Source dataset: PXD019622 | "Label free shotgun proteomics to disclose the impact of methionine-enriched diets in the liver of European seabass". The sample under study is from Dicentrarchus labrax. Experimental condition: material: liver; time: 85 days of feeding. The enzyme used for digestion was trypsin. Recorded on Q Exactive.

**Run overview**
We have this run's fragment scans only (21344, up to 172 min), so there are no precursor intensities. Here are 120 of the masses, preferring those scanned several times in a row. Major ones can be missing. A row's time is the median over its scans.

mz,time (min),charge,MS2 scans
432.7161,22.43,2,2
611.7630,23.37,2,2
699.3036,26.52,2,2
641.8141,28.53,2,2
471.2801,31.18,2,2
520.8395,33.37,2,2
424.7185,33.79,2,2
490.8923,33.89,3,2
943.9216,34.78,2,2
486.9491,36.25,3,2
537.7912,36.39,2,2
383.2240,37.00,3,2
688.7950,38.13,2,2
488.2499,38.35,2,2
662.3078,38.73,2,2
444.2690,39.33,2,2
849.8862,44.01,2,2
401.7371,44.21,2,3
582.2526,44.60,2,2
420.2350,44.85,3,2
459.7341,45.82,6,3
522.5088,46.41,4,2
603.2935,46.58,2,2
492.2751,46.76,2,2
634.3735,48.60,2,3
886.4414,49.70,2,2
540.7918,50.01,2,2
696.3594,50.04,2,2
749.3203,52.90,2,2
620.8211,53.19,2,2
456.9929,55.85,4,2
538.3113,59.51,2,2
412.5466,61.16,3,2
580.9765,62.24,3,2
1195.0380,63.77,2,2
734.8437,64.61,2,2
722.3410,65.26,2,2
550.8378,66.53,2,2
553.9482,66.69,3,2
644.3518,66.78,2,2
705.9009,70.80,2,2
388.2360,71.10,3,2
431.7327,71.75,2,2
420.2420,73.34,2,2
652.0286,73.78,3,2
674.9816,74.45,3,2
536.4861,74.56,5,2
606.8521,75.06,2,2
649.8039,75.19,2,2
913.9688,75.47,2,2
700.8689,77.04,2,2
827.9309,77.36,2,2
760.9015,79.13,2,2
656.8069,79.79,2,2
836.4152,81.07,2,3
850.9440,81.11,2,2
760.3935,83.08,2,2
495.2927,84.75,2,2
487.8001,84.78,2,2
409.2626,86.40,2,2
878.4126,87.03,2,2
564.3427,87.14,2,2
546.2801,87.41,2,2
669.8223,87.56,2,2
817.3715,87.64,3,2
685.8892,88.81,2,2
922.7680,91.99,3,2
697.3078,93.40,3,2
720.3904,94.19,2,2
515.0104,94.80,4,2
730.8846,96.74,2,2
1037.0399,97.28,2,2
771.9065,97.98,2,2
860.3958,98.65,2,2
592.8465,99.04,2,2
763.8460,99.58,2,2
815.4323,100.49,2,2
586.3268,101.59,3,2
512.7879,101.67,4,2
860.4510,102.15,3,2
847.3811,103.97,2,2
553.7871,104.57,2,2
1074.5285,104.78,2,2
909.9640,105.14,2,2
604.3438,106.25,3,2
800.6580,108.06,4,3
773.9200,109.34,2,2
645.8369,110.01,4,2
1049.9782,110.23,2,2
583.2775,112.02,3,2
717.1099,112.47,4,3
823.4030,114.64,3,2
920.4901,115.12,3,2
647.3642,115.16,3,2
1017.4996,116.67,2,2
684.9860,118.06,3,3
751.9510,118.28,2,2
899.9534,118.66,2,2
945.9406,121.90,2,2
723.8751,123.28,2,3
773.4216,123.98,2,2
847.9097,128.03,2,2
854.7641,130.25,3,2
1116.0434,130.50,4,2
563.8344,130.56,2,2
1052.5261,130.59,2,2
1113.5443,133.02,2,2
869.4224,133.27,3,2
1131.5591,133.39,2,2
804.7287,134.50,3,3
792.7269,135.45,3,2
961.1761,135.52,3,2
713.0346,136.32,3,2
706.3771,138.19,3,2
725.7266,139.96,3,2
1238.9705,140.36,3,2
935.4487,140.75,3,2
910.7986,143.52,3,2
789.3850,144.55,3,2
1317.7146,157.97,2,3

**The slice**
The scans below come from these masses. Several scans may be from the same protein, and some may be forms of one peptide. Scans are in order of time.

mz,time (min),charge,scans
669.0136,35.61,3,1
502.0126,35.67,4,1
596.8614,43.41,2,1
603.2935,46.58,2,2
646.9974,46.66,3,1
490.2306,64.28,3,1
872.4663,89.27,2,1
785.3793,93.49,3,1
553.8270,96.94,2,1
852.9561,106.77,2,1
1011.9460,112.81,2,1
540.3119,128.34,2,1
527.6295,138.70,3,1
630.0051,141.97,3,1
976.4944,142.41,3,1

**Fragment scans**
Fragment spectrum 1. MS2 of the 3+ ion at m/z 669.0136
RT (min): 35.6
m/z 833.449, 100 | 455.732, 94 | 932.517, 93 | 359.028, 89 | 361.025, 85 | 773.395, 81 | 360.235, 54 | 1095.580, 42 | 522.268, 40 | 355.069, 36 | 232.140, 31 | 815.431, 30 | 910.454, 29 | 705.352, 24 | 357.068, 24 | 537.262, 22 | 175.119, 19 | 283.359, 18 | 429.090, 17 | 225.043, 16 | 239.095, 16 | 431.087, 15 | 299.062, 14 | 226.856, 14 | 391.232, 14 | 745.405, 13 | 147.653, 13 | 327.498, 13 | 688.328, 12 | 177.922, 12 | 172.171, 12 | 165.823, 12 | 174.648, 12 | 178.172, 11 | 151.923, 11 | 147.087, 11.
Peak identities: 360.235 is y3+ | 455.732 is b8++ | 537.262 is b9++ | 745.405 is a7+ | 773.395 is b7+ | 815.431 is y8-H2O+ | 833.449 is y8+ | 910.454 is b8+ | 932.517 is y9+ | 1095.580 is y10+
Candidate: KGQTC(cam)VVHYVGSLTDGRK
Assignment confidence: 90%

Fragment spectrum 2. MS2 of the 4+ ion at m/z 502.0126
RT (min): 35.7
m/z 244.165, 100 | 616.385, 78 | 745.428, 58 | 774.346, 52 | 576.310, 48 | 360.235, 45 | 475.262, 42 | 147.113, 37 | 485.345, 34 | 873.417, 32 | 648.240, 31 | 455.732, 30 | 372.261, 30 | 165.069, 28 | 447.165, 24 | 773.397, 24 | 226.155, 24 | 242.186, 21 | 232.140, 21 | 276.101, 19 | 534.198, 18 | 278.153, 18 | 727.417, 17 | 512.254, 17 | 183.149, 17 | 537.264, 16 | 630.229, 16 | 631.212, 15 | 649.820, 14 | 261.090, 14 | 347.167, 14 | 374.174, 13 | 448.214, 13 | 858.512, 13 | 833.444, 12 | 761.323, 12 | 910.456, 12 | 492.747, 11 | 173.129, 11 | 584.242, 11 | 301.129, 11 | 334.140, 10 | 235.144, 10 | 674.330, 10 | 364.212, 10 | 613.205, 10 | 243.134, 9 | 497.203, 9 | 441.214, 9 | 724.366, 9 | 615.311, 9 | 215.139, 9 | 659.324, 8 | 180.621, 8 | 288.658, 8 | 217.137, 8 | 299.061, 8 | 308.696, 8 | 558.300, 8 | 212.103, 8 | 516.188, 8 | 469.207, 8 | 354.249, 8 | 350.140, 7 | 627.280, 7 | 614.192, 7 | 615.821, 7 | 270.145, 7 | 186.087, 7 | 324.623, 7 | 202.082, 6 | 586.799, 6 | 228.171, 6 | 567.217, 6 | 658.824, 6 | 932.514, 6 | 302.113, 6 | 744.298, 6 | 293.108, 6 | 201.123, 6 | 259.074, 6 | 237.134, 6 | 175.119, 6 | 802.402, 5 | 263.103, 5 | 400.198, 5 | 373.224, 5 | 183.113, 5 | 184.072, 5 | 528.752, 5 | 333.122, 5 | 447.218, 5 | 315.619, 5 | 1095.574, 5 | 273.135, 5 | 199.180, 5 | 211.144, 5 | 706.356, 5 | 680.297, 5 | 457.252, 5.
Same neutral mass as scan 1, in a different charge state and at about the same time. The peaks in common include scan 1's b7+, b8+, b8++, b9++, y3+, y8+, y9+ and y10+.
Peak identities: 147.113 is y1+ | 180.621 is y3++ | 288.658 is y5++ | 360.235 is y3+ | 400.198 is internal VHY | 447.165 is internal GQTC(cam) | 447.218 is b8-NH3++ | 455.732 is b8++ | 457.252 is y4-H2O+ | 475.262 is y4+ | 528.752 is b9-NH3++ | 537.264 is b9++ | 558.300 is y5-H2O+ | 576.310 is y5+ | 586.799 is b10++ | 615.311 is b11++ | 649.820 is b12-H2O++ | 658.824 is b12++ | 659.324 is b12++ iso1 | 674.330 is b6+ | 706.356 is b13-H2O++ | 773.397 is b7+ | 833.444 is y8+ | 910.456 is b8+ | 932.514 is y9+ | 1095.574 is y10+
Candidate: KGQTC(cam)VVHYVGSLTDGRK
Assignment confidence: 99%

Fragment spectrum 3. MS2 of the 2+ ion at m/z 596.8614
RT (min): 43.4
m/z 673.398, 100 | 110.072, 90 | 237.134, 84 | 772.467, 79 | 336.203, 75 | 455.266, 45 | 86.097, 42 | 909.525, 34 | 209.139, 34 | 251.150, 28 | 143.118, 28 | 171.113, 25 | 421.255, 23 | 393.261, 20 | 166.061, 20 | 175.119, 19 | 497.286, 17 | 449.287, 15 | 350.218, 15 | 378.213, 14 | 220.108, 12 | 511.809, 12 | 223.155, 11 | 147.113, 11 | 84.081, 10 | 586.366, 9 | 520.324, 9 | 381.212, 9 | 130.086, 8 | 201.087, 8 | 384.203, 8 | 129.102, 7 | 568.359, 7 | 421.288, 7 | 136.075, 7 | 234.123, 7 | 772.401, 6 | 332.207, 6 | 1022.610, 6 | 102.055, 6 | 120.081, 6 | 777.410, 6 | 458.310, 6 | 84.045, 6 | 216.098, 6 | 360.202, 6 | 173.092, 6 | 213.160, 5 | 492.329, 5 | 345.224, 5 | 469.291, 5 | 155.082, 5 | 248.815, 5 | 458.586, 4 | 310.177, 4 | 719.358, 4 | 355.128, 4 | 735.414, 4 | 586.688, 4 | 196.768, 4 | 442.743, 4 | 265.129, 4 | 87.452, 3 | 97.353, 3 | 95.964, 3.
Peak identities: 84.045 is Imm-Q-NH3 | 86.097 is Imm-L/I | 110.072 is Imm-H | 143.118 is a2+ | 171.113 is b2+ | 175.119 is y1+ | 209.139 is internal HV-CO | 213.160 is internal VL | 216.098 is internal SQ | 223.155 is internal LH-CO | 237.134 is internal HV | 251.150 is internal LH | 345.224 is y3+ | 350.218 is internal VLH | 393.261 is a4+ | 421.255 is b4+ | 449.287 is internal VLHV | 455.266 is y8++ | 458.310 is y4+ | 492.329 is a5+ | 511.809 is y9++ | 520.324 is b5+ | 586.366 is y5+ | 673.398 is y6+ | 735.414 is b7+ | 772.467 is y7+ | 909.525 is y8+ | 1022.610 is y9+
Candidate: AVLHVSQIVAR
Assignment confidence: 99%

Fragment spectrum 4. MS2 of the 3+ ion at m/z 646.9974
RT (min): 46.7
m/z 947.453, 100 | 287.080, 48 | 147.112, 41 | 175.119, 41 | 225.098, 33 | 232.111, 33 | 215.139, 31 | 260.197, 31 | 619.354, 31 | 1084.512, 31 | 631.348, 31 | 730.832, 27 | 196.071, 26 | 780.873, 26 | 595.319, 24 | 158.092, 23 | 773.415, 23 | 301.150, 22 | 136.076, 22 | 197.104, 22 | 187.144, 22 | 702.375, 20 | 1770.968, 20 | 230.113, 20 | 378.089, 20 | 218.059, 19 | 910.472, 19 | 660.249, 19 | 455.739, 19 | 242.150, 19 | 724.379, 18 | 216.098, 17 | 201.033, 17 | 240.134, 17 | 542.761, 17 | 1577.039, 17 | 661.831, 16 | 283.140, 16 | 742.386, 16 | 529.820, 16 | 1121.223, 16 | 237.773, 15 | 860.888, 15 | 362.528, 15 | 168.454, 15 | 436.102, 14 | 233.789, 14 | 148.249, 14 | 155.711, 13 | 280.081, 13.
Peak identities: 158.092 is y1-NH3+ | 175.119 is y1+ | 197.104 is a2+ | 225.098 is b2+ | 542.761 is y11++ | 595.319 is b6+ | 631.348 is y6+ | 724.379 is b7-H2O+ | 742.386 is b7+ | 947.453 is y10+ | 1084.512 is y11+
Candidate: HSASVIFLHGSGDTGQGLR
Assignment confidence: 90%

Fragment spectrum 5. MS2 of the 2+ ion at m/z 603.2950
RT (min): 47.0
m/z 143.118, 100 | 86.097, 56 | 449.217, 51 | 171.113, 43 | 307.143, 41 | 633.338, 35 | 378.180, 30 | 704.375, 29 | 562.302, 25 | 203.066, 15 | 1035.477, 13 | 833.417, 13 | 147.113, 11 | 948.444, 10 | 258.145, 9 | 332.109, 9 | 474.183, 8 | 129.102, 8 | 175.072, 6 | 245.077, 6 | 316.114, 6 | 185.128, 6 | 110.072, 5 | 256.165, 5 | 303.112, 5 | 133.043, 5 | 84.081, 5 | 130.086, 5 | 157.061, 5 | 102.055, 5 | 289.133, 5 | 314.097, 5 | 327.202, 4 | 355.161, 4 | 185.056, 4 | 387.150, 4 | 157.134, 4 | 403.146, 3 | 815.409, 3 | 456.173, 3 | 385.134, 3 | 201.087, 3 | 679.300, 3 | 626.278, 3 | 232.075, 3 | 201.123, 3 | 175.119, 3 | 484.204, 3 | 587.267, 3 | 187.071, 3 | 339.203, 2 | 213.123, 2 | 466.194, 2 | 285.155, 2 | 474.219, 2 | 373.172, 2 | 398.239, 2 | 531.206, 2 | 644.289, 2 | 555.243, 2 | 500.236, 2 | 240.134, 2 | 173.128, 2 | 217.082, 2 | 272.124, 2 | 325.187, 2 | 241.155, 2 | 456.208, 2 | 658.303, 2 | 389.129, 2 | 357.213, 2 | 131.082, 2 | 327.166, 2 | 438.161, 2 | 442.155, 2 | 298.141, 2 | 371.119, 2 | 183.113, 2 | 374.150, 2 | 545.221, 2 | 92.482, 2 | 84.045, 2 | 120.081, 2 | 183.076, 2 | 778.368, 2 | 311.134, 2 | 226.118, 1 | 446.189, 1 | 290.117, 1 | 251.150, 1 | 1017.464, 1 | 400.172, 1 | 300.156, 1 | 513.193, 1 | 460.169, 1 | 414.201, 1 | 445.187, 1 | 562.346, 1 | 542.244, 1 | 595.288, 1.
Peak identities: 84.045 is Imm-E-H2O | 84.081 is Imm-K-NH3 | 86.097 is Imm-L/I | 102.055 is Imm-E | 129.102 is y1-H2O+ | 130.086 is y1-NH3+ | 133.043 is Imm-C(cam) | 143.118 is a2+ | 147.113 is y1+ | 157.134 is internal AI-CO | 171.113 is b2+ | 173.128 is internal LS-CO | 175.072 is internal SD-CO | 183.076 is internal EA-H2O | 183.113 is internal LS-H2O | 185.056 is internal SD-H2O | 185.128 is internal AI | 201.087 is internal EA | 201.123 is internal LS | 203.066 is internal SD | 217.082 is internal DE-CO | 232.075 is internal AC(cam) | 240.134 is b3-H2O+ | 245.077 is internal DE | 256.165 is internal AAI | 258.145 is b3+ | 272.124 is internal EAA | 289.133 is y2-H2O+ | 290.117 is y2-NH3+ | 303.112 is internal AAC(cam) | 307.143 is y2+ | 314.097 is internal SDE-H2O | 316.114 is internal DEA | 327.202 is internal AAIA | 332.109 is internal SDE | 355.161 is b4-H2O+ | 373.172 is b4+ | 378.180 is y3+ | 387.150 is internal DEAA | 403.146 is internal SDEA | 449.217 is y4+ | 484.204 is b5-H2O+ | 555.243 is b6-H2O+ | 562.302 is y5+ | 626.278 is b7-H2O+ | 633.338 is y6+ | 644.289 is b7+ | 704.375 is y7+ | 815.409 is y8-H2O+ | 833.417 is y8+ | 948.444 is y9+ | 1017.464 is y10-H2O+ | 1035.477 is y10+
Candidate: GLSDEAAIAAC(cam)K
Assignment confidence: 99%

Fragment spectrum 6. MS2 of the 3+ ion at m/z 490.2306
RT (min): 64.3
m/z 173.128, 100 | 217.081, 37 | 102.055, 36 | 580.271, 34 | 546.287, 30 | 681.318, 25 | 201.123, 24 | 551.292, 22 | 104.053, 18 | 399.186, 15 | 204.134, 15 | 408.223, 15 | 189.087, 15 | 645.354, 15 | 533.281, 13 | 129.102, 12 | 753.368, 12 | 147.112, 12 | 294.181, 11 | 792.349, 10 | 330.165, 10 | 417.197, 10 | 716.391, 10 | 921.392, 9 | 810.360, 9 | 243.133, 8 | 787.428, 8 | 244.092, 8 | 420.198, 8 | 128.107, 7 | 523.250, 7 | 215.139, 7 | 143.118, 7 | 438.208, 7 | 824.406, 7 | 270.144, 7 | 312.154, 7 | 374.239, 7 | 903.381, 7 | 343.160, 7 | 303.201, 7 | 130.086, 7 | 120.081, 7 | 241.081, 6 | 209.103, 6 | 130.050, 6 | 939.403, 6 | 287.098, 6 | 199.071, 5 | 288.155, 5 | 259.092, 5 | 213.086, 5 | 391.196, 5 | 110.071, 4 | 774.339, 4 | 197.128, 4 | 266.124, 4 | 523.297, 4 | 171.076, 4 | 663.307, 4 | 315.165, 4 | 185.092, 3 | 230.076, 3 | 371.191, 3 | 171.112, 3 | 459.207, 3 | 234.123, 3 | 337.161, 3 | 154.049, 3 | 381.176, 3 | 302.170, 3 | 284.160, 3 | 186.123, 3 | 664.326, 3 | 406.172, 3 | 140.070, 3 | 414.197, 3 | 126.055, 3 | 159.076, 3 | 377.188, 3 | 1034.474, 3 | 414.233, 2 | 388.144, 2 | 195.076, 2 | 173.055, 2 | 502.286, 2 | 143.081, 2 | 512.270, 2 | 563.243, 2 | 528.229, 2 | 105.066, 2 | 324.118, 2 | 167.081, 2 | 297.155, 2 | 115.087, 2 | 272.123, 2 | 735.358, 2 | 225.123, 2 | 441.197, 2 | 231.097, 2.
Peak identities: 102.055 is Imm-E | 120.081 is Imm-F | 129.102 is y1-H2O+ | 130.086 is y1-NH3+ | 147.112 is y1+ | 173.128 is a2+ | 201.123 is b2+ | 270.144 is b3-H2O+ | 287.098 is internal GDN | 288.155 is b3+ | 294.181 is y2+ | 312.154 is internal ISE-H2O | 330.165 is internal ISE | 388.144 is internal TGDN | 391.196 is y3-NH3+ | 399.186 is b4-H2O+ | 408.223 is y3+ | 417.197 is b4+ | 459.207 is internal SEIE | 512.270 is b5-H2O+ | 523.250 is y4+ | 563.243 is y5-NH3+ | 580.271 is y5+ | 663.307 is y6-H2O+ | 681.318 is y6+ | 792.349 is y7-H2O+ | 810.360 is y7+ | 921.392 is y8-H2O+ | 939.403 is y8+ | 1034.474 is y9-H2O+
Candidate: SISEIEETGDNFK
Assignment confidence: 99%
Another precursor seems to contribute: AHGATIMAAVGDAVGK (3+), giving 204.134 is y2+ | 209.103 is b2+ | 266.124 is b3+ | 303.201 is y3+ | 337.161 is b4+ | 374.239 is y4+ | 438.208 is b5+ | 546.287 is y6+ | 551.292 is b6+ | 645.354 is y7+ | 716.391 is y8+ | 753.368 is b8+ | 787.428 is y9+ | 824.406 is b9+

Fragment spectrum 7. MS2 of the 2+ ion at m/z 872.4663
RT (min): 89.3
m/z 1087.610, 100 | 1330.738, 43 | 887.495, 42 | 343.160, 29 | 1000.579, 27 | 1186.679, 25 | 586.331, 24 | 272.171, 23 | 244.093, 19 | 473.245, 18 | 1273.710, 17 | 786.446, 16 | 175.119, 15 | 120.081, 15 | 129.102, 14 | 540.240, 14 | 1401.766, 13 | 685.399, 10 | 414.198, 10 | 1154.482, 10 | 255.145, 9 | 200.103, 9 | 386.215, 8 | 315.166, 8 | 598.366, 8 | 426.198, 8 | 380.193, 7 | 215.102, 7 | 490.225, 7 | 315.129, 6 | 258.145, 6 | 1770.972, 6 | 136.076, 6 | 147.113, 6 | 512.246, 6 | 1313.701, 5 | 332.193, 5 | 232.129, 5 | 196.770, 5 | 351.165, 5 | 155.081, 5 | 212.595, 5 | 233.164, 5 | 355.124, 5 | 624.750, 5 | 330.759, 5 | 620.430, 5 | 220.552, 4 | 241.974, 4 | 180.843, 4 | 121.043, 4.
Peak identities: 175.119 is y1+ | 200.103 is internal QA | 215.102 is b2+ | 244.093 is internal DQ | 255.145 is y2-NH3+ | 272.171 is y2+ | 315.129 is internal DQA | 315.166 is a3+ | 343.160 is b3+ | 386.215 is y3+ | 414.198 is b4+ | 473.245 is y4+ | 540.240 is b6-H2O+ | 586.331 is y5+ | 685.399 is y6+ | 786.446 is y7+ | 887.495 is y8+ | 1000.579 is y9+ | 1087.610 is y10+ | 1186.679 is y11+ | 1273.710 is y12+ | 1313.701 is y13-NH3+ | 1330.738 is y13+ | 1401.766 is y14+
Candidate: VDQAGSVSITTVLSNPR
Assignment confidence: 99%

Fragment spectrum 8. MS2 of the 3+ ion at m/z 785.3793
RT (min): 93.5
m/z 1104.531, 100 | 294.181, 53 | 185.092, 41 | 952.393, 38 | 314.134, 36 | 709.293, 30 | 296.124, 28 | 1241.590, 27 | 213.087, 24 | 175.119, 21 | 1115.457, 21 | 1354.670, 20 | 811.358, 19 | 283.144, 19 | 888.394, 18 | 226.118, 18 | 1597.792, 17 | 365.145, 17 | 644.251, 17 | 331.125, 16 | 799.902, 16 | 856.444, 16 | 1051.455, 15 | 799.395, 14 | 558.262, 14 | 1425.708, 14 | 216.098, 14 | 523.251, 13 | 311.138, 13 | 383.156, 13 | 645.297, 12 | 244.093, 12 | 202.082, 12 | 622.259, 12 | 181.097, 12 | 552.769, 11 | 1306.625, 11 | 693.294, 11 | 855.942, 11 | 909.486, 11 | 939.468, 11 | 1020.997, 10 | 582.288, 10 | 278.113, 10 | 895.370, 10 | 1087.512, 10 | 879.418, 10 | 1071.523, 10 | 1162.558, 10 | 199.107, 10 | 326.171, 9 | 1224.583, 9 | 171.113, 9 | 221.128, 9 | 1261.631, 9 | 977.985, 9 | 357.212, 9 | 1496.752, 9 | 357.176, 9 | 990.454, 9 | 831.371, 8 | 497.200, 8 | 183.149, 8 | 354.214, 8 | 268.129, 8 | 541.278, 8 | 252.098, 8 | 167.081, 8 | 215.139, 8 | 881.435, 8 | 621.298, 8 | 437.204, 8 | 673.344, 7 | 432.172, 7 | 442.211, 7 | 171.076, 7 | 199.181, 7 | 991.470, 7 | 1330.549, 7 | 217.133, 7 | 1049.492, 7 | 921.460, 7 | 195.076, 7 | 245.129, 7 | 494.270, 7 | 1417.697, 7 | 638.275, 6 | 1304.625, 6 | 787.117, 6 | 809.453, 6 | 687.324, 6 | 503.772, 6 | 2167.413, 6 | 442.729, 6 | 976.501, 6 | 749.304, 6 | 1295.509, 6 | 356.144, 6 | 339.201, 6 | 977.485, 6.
Peak identities: 171.113 is internal PT-CO | 181.097 is internal PT-H2O | 185.092 is a2+ | 195.076 is b2-H2O+ | 199.107 is internal PT | 202.082 is internal SN | 213.087 is b2+ | 215.139 is internal IT | 216.098 is internal NE-CO | 226.118 is internal PQ | 244.093 is internal NE | 294.181 is y2+ | 296.124 is b3-H2O+ | 314.134 is b3+ | 331.125 is internal SNE | 339.201 is internal PQL | 357.176 is internal NEI | 357.212 is internal ITAA | 383.156 is b4-H2O+ | 432.172 is internal TSNE | 497.200 is b5-H2O+ | 523.251 is y4+ | 552.769 is y9++ | 582.288 is internal PQLQD | 621.298 is y10++ | 638.275 is y5+ | 644.251 is b6+ | 749.304 is y6-NH3+ | 799.395 is y14++ | 799.902 is y14++ iso1 | 855.942 is y15++ | 856.444 is y15++ iso1 | 879.418 is y7+ | 977.485 is y17++ | 977.985 is y17++ iso1 | 990.454 is y8-NH3+ | 1020.997 is y18++ | 1071.523 is y19++ | 1087.512 is y9-NH3+ | 1104.531 is y9+ | 1241.590 is y10+ | 1354.670 is y11+ | 1425.708 is y12+ | 1496.752 is y13+ | 1597.792 is y14+
Candidate: DPTSNEITAAIHPQLQDNDFK
Assignment confidence: 99%

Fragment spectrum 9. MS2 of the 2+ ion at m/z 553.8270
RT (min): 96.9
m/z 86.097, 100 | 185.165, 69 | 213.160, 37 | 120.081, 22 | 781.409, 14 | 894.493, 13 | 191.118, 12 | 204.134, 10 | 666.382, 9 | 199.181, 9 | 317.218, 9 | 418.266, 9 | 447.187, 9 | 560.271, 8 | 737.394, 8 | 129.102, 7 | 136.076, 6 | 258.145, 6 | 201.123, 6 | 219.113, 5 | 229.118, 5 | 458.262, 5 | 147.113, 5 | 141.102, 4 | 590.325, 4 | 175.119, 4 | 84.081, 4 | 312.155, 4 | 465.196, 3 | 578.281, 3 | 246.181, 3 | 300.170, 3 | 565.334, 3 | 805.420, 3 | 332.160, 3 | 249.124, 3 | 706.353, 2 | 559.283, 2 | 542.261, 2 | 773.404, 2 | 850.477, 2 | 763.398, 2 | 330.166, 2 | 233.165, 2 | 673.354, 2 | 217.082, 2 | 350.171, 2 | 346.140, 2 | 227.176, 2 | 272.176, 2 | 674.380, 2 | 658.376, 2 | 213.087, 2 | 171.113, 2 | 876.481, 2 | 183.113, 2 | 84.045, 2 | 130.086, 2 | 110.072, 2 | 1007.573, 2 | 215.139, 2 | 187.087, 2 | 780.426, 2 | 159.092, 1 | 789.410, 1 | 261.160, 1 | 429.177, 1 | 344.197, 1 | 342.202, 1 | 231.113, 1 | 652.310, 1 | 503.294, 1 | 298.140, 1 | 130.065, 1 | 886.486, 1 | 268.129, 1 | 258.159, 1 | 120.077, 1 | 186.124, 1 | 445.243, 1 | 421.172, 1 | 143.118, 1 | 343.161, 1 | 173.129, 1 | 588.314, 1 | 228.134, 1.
Peak identities: 84.081 is Imm-K-NH3 | 86.097 is Imm-L/I | 120.081 is Imm-F | 129.102 is y1-H2O+ | 130.086 is y1-NH3+ | 143.118 is internal IG-CO | 147.113 is y1+ | 171.113 is internal IG | 185.165 is a2+ | 186.124 is y2-H2O+ | 199.181 is internal LI-CO | 201.123 is internal IN(deam)-CO | 204.134 is y2+ | 213.160 is b2+ | 215.139 is internal TI | 217.082 is internal N(deam)T | 227.176 is internal LI | 229.118 is internal IN(deam) | 231.113 is internal TF-H2O | 249.124 is internal TF | 312.155 is internal IN(deam)T-H2O | 317.218 is y3+ | 330.166 is internal IN(deam)T | 332.160 is internal TFT-H2O | 342.202 is internal LIN(deam) | 350.171 is internal TFT | 418.266 is y4+ | 465.196 is internal N(deam)TFT | 565.334 is y5+ | 666.382 is y6+ | 763.398 is y7-H2O+ | 773.404 is b7-NH3+ | 781.409 is y7+ | 876.481 is y8-H2O+ | 886.486 is b8-NH3+ | 894.493 is y8+ | 1007.573 is y9+
Candidate: VLIN(deam)TFTIGK
Assignment confidence: 99%

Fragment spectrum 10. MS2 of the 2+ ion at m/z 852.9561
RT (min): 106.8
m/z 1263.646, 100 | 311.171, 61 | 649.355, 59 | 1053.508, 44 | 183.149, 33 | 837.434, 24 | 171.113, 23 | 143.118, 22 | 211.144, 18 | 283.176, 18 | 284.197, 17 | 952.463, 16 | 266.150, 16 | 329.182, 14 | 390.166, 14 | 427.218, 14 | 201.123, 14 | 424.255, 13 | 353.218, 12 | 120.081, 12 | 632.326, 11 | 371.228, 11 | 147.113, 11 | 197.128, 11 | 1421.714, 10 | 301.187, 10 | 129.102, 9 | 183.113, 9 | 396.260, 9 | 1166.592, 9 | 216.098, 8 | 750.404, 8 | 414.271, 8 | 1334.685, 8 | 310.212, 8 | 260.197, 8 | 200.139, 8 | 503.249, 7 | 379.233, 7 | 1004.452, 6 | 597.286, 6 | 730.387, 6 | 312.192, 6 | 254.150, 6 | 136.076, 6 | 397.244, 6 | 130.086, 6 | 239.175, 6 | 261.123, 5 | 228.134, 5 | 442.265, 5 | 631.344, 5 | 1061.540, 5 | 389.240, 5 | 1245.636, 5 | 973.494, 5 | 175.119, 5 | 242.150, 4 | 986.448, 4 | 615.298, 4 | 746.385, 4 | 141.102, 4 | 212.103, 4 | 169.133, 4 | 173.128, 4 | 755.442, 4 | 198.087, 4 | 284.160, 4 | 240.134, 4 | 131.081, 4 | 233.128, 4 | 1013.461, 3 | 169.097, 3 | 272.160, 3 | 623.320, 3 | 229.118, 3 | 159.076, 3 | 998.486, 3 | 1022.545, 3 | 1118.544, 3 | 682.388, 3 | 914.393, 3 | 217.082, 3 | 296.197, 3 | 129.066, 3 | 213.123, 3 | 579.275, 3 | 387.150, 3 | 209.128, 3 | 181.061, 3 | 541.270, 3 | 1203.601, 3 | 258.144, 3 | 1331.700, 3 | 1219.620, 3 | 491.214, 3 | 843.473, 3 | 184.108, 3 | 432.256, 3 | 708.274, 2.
Peak identities: 129.102 is y1-H2O+ | 130.086 is y1-NH3+ | 131.081 is internal SA-CO | 136.076 is Imm-Y | 141.102 is internal AP-CO | 143.118 is a2+ | 147.113 is y1+ | 159.076 is internal SA | 169.097 is internal AP | 171.113 is b2+ | 173.128 is internal LS-CO | 183.113 is internal LS-H2O | 183.149 is internal PI-CO | 201.123 is internal LS | 211.144 is internal PI | 217.082 is internal TD | 233.128 is internal PY-CO | 254.150 is internal LSA-H2O | 260.197 is y2+ | 261.123 is internal PY | 272.160 is internal LSA | 284.197 is b3+ | 312.192 is internal PIT | 353.218 is b4-H2O+ | 371.228 is b4+ | 389.240 is y3+ | 390.166 is internal PYE | 414.271 is a5+ | 424.255 is b5-H2O+ | 427.218 is internal PITD | 442.265 is b5+ | 491.214 is internal TPYE | 503.249 is internal PYEL | 615.298 is internal PITDST | 623.320 is y11-H2O++ | 631.344 is y5-H2O+ | 632.326 is y11++ | 649.355 is y5+ | 750.404 is y6+ | 837.434 is y7+ | 952.463 is y8+ | 1053.508 is y9+ | 1166.592 is y10+ | 1245.636 is y11-H2O+ | 1263.646 is y11+ | 1334.685 is y12+ | 1421.714 is y13+
Candidate: GLLSAPITDSTPYELK
Assignment confidence: 99%

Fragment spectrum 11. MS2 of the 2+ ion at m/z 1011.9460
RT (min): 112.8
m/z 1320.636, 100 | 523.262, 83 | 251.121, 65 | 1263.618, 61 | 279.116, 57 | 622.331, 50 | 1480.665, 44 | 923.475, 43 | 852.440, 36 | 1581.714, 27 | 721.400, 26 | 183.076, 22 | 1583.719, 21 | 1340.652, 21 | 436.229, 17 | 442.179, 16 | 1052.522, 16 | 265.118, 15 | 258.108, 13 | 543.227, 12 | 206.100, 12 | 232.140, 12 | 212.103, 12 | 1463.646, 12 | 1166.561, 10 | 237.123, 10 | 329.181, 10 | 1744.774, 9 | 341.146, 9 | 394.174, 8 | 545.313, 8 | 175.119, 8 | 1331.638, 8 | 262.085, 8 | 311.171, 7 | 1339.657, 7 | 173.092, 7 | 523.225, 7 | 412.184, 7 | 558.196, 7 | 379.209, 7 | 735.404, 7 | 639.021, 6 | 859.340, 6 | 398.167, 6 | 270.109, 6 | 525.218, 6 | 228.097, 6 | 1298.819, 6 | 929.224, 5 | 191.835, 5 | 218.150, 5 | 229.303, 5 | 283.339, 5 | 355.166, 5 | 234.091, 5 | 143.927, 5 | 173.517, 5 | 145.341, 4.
Peak identities: 175.119 is y1+ | 212.103 is internal PN | 232.140 is y2+ | 234.091 is internal TC(cam)-CO | 237.123 is internal YT-CO | 251.121 is a2+ | 262.085 is internal TC(cam) | 265.118 is internal YT | 279.116 is b2+ | 341.146 is internal PNE | 379.209 is y3+ | 394.174 is internal FYT-H2O | 398.167 is internal GPNE | 412.184 is internal FYT | 436.229 is y4+ | 442.179 is b3+ | 523.262 is y5+ | 525.218 is b4-H2O+ | 543.227 is b4+ | 622.331 is y6+ | 721.400 is y7+ | 852.440 is y8+ | 923.475 is y9+ | 1052.522 is y10+ | 1166.561 is y11+ | 1263.618 is y12+ | 1320.636 is y13+ | 1463.646 is y14-NH3+ | 1480.665 is y14+ | 1581.714 is y15+ | 1744.774 is y16+
Candidate: MFYTC(cam)GPNEAMVVSGFGR
Assignment confidence: 99%

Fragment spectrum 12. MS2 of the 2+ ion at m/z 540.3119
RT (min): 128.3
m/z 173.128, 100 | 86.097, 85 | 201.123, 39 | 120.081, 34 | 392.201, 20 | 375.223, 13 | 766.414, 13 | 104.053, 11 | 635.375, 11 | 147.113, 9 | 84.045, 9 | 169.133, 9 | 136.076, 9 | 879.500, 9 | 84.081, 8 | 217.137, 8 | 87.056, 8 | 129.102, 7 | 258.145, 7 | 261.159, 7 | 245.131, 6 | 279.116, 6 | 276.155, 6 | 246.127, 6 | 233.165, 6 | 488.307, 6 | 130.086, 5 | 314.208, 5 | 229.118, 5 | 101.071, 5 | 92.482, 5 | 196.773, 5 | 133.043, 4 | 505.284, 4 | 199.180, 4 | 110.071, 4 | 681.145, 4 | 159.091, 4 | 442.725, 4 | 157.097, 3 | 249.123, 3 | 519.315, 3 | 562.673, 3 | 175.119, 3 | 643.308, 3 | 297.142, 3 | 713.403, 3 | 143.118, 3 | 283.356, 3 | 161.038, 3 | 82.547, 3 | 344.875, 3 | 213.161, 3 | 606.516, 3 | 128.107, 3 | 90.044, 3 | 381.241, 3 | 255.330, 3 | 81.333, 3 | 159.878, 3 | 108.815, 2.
Peak identities: 84.045 is Imm-E-H2O | 84.081 is Imm-K-NH3 | 86.097 is Imm-L/I | 104.053 is Imm-M | 120.081 is Imm-F | 129.102 is y1-H2O+ | 130.086 is y1-NH3+ | 147.113 is y1+ | 173.128 is a2+ | 201.123 is b2+ | 213.161 is internal LV | 217.137 is internal LM-CO | 229.118 is internal VE | 233.165 is internal FL-CO | 245.131 is internal LM | 258.145 is y2-H2O+ | 261.159 is internal FL | 276.155 is y2+ | 279.116 is internal MF | 314.208 is b3+ | 375.223 is y3+ | 392.201 is internal LMF | 488.307 is y4+ | 505.284 is internal LLMF | 635.375 is y5+ | 766.414 is y6+ | 879.500 is y7+
Candidate: SLLMFLVEK
Assignment confidence: 99%

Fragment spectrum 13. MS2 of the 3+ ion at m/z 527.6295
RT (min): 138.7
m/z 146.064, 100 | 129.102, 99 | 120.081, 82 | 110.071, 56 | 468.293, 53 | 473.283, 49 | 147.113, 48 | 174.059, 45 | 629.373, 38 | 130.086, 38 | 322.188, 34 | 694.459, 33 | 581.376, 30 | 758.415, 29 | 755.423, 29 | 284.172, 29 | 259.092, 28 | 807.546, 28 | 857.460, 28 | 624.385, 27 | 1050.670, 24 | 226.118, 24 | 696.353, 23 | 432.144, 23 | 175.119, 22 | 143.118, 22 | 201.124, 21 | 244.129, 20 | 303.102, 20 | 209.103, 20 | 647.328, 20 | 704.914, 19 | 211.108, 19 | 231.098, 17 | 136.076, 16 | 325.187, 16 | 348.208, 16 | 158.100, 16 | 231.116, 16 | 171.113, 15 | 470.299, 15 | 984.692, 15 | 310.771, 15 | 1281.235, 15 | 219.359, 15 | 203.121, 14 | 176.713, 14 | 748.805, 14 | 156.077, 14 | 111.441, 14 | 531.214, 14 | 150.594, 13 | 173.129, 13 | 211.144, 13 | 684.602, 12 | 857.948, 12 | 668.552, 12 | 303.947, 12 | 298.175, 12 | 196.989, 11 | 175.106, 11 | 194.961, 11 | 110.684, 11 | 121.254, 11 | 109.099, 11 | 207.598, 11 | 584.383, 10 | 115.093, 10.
Peak identities: 110.071 is Imm-H | 129.102 is y1-H2O+ | 130.086 is y1-NH3+ | 146.064 is a1+ | 147.113 is y1+ | 174.059 is b1+ | 303.102 is b2+ | 322.188 is internal IHA | 432.144 is b3+ | 468.293 is y4+ | 470.299 is internal DKIL | 531.214 is b4+ | 581.376 is y5+ | 694.459 is y6+ | 807.546 is y7+ | 1050.670 is y9+
Candidate: (ac)-MEEVDKILIHALK
Assignment confidence: 99%

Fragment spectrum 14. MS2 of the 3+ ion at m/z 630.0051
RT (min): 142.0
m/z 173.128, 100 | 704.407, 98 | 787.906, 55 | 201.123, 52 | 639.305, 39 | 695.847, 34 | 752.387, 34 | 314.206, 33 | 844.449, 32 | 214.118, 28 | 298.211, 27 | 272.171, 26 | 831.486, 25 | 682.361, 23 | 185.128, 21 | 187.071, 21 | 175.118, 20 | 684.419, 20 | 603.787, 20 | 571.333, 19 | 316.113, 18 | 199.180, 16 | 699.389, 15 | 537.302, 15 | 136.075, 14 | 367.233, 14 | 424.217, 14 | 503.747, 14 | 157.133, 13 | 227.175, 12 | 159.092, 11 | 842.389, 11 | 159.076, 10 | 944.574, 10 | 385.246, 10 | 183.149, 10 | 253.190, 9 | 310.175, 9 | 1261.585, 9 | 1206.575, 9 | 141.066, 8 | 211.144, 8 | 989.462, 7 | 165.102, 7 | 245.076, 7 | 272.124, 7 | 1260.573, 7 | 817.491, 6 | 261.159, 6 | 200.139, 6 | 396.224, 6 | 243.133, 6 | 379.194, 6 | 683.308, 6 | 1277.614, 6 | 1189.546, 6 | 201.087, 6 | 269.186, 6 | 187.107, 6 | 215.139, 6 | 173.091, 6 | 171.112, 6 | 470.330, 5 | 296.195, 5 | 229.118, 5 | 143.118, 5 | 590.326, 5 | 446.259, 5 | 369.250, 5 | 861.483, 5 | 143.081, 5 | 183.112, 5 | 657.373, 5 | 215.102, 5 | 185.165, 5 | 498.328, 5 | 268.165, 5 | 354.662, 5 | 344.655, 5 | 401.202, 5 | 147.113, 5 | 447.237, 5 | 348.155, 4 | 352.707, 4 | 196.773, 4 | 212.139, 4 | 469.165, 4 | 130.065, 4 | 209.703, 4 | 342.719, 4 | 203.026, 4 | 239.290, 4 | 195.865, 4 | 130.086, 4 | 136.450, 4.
Peak identities: 143.081 is internal AA | 157.133 is internal LA-CO | 173.091 is internal AE-CO | 173.128 is a2+ | 175.118 is y1+ | 183.112 is b2-H2O+ | 185.128 is internal LA | 199.180 is internal LL-CO | 201.087 is internal AE | 201.123 is b2+ | 227.175 is internal LL | 272.124 is internal AAE | 272.171 is y2+ | 296.195 is b3-H2O+ | 298.211 is internal LLA | 314.206 is b3+ | 348.155 is internal AEF | 367.233 is b4-H2O+ | 369.250 is internal ALIA | 385.246 is b4+ | 470.330 is a5+ | 498.328 is b5+ | 503.747 is y8++ | 603.787 is y10++ | 639.305 is y11++ | 682.361 is y6-NH3+ | 695.847 is y12++ | 699.389 is y6+ | 752.387 is y13++ | 787.906 is y14++ | 842.389 is y7-NH3+ | 844.449 is y15++ | 989.462 is y8-NH3+ | 1189.546 is y10-NH3+ | 1206.575 is y10+ | 1260.573 is y11-NH3+ | 1261.585 is y11-NH3+ iso1
Candidate: SLLALIAAEFC(cam)PSSRPR
Assignment confidence: 90%

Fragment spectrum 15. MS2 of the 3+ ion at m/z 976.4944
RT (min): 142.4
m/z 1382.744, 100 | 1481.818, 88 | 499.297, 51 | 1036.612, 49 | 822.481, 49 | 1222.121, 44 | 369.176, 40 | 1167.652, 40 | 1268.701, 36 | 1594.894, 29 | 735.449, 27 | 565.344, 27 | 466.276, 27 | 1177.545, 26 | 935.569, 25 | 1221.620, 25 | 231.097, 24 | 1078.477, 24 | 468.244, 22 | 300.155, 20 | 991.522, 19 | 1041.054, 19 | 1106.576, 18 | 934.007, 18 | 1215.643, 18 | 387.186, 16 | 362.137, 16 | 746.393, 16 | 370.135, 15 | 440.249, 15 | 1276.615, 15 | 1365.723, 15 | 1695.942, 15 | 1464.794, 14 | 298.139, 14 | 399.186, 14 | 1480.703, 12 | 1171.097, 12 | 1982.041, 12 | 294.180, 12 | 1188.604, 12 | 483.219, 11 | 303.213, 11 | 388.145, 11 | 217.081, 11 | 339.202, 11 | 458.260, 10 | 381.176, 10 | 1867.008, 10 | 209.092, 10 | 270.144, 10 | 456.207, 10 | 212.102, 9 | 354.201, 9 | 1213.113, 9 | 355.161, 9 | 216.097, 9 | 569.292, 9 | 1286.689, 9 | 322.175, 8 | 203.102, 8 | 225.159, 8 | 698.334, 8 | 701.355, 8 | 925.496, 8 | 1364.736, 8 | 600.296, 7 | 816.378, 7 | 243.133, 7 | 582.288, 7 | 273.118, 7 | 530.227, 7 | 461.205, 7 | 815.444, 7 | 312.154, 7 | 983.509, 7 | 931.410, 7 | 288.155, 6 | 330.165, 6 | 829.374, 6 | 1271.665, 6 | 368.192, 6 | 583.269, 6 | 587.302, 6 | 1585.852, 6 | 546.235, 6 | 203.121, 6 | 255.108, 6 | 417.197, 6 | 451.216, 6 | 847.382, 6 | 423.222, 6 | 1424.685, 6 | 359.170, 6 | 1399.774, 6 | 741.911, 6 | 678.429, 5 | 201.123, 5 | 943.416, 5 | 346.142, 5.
Peak identities: 201.123 is internal VT | 203.102 is internal TE-CO | 216.097 is internal NT | 217.081 is internal ES | 231.097 is internal TE | 243.133 is internal IE | 255.108 is internal GNT-H2O | 270.144 is internal SVT-H2O | 273.118 is internal GNT | 288.155 is internal SVT | 300.155 is b3+ | 303.213 is y2+ | 312.154 is internal IES-H2O | 330.165 is internal IES | 346.142 is internal MVD | 362.137 is internal TEM | 369.176 is b4-H2O+ | 387.186 is b4+ | 388.145 is internal DGNT | 417.197 is internal ESVT | 461.205 is internal VTEM | 466.276 is y3+ | 468.244 is b5-H2O+ | 565.344 is y4+ | 569.292 is b6-H2O+ | 587.302 is b6+ | 678.429 is y5+ | 698.334 is b7-H2O+ | 735.449 is y6+ | 822.481 is y7+ | 829.374 is b8-H2O+ | 847.382 is b8+ | 925.496 is y17-NH3++ | 934.007 is y17++ | 935.569 is y8+ | 991.522 is y18++ | 1036.612 is y9+ | 1041.054 is y19++ | 1106.576 is y20++ | 1167.652 is y10+ | 1171.097 is y21++ | 1213.113 is y22-NH3++ | 1221.620 is y22++ | 1222.121 is y22++ iso1 | 1268.701 is y11+ | 1364.736 is y12-H2O+ | 1365.723 is y12-NH3+ | 1382.744 is y12+ | 1464.794 is y13-NH3+ | 1481.818 is y13+ | 1594.894 is y14+ | 1695.942 is y15+ | 1867.008 is y17+ | 1982.041 is y18+
Candidate: GIESVTEMVDGNTIVNTMTLSGIVYKR
Assignment confidence: 90%

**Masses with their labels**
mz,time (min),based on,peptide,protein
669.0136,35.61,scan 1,KGQTC(cam)VVHYVGSLTDGRK,fkbp1ab
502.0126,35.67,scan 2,KGQTC(cam)VVHYVGSLTDGRK,fkbp1ab
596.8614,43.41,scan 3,AVLHVSQIVAR,Dicarbonyl/L-xylulose reductase (A0A8C4HM25)
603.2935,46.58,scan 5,GLSDEAAIAAC(cam)K,Lactoylglutathione lyase (A0A8C4H2L1)
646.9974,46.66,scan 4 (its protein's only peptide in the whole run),HSASVIFLHGSGDTGQGLR,lyplal1 (rests on one peptide)
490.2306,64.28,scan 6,SISEIEETGDNFK,"Fatty acid-binding protein, liver (A0A8P4KIZ9)"
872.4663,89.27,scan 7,VDQAGSVSITTVLSNPR,N-acyl-aromatic-L-amino acid amidohydrolase (A0A8C4E6Q7)
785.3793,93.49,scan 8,DPTSNEITAAIHPQLQDNDFK,N-acyl-aromatic-L-amino acid amidohydrolase (A0A8C4E6Q7)
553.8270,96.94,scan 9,VLIN(deam)TFTIGK,"Fatty acid-binding protein, liver (A0A8P4KIZ9)"
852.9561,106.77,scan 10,GLLSAPITDSTPYELK,N-acyl-aromatic-L-amino acid amidohydrolase (A0A8C4E6Q7)
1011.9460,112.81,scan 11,MFYTC(cam)GPNEAMVVSGFGR,Flotillin (A0A8C4DMV7)
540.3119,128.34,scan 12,SLLMFLVEK,Coiled-coil domain-containing protein 22 (A0A8C4HKE9)
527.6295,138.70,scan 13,(ac)-MEEVDKILIHALK,Coiled-coil domain-containing protein 22 (A0A8C4HKE9)
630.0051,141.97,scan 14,SLLALIAAEFC(cam)PSSRPR,Valine--tRNA ligase (A0A8P4G0H1)
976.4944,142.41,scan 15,GIESVTEMVDGNTIVNTMTLSGIVYKR,"Fatty acid-binding protein, liver (A0A8P4KIZ9)"

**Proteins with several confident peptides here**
- Scans 6, 9 and 15: 3 peptides of Fatty acid-binding protein, liver (LOC127376399, A0A8P4KIZ9). These scans cover residues 37-49, 58-67 and 96-122 of its 127 residues.
- Scans 7, 8 and 10: 3 peptides of N-acyl-aromatic-L-amino acid amidohydrolase (LOC127354678, A0A8C4E6Q7). These scans cover residues 37-53, 73-88 and 230-250 of its 309 residues.
- Scans 12 and 13: 2 peptides of Coiled-coil domain-containing protein 22 (A0A8C4HKE9). These scans cover residues 32-44 and 130-138 of its 664 residues.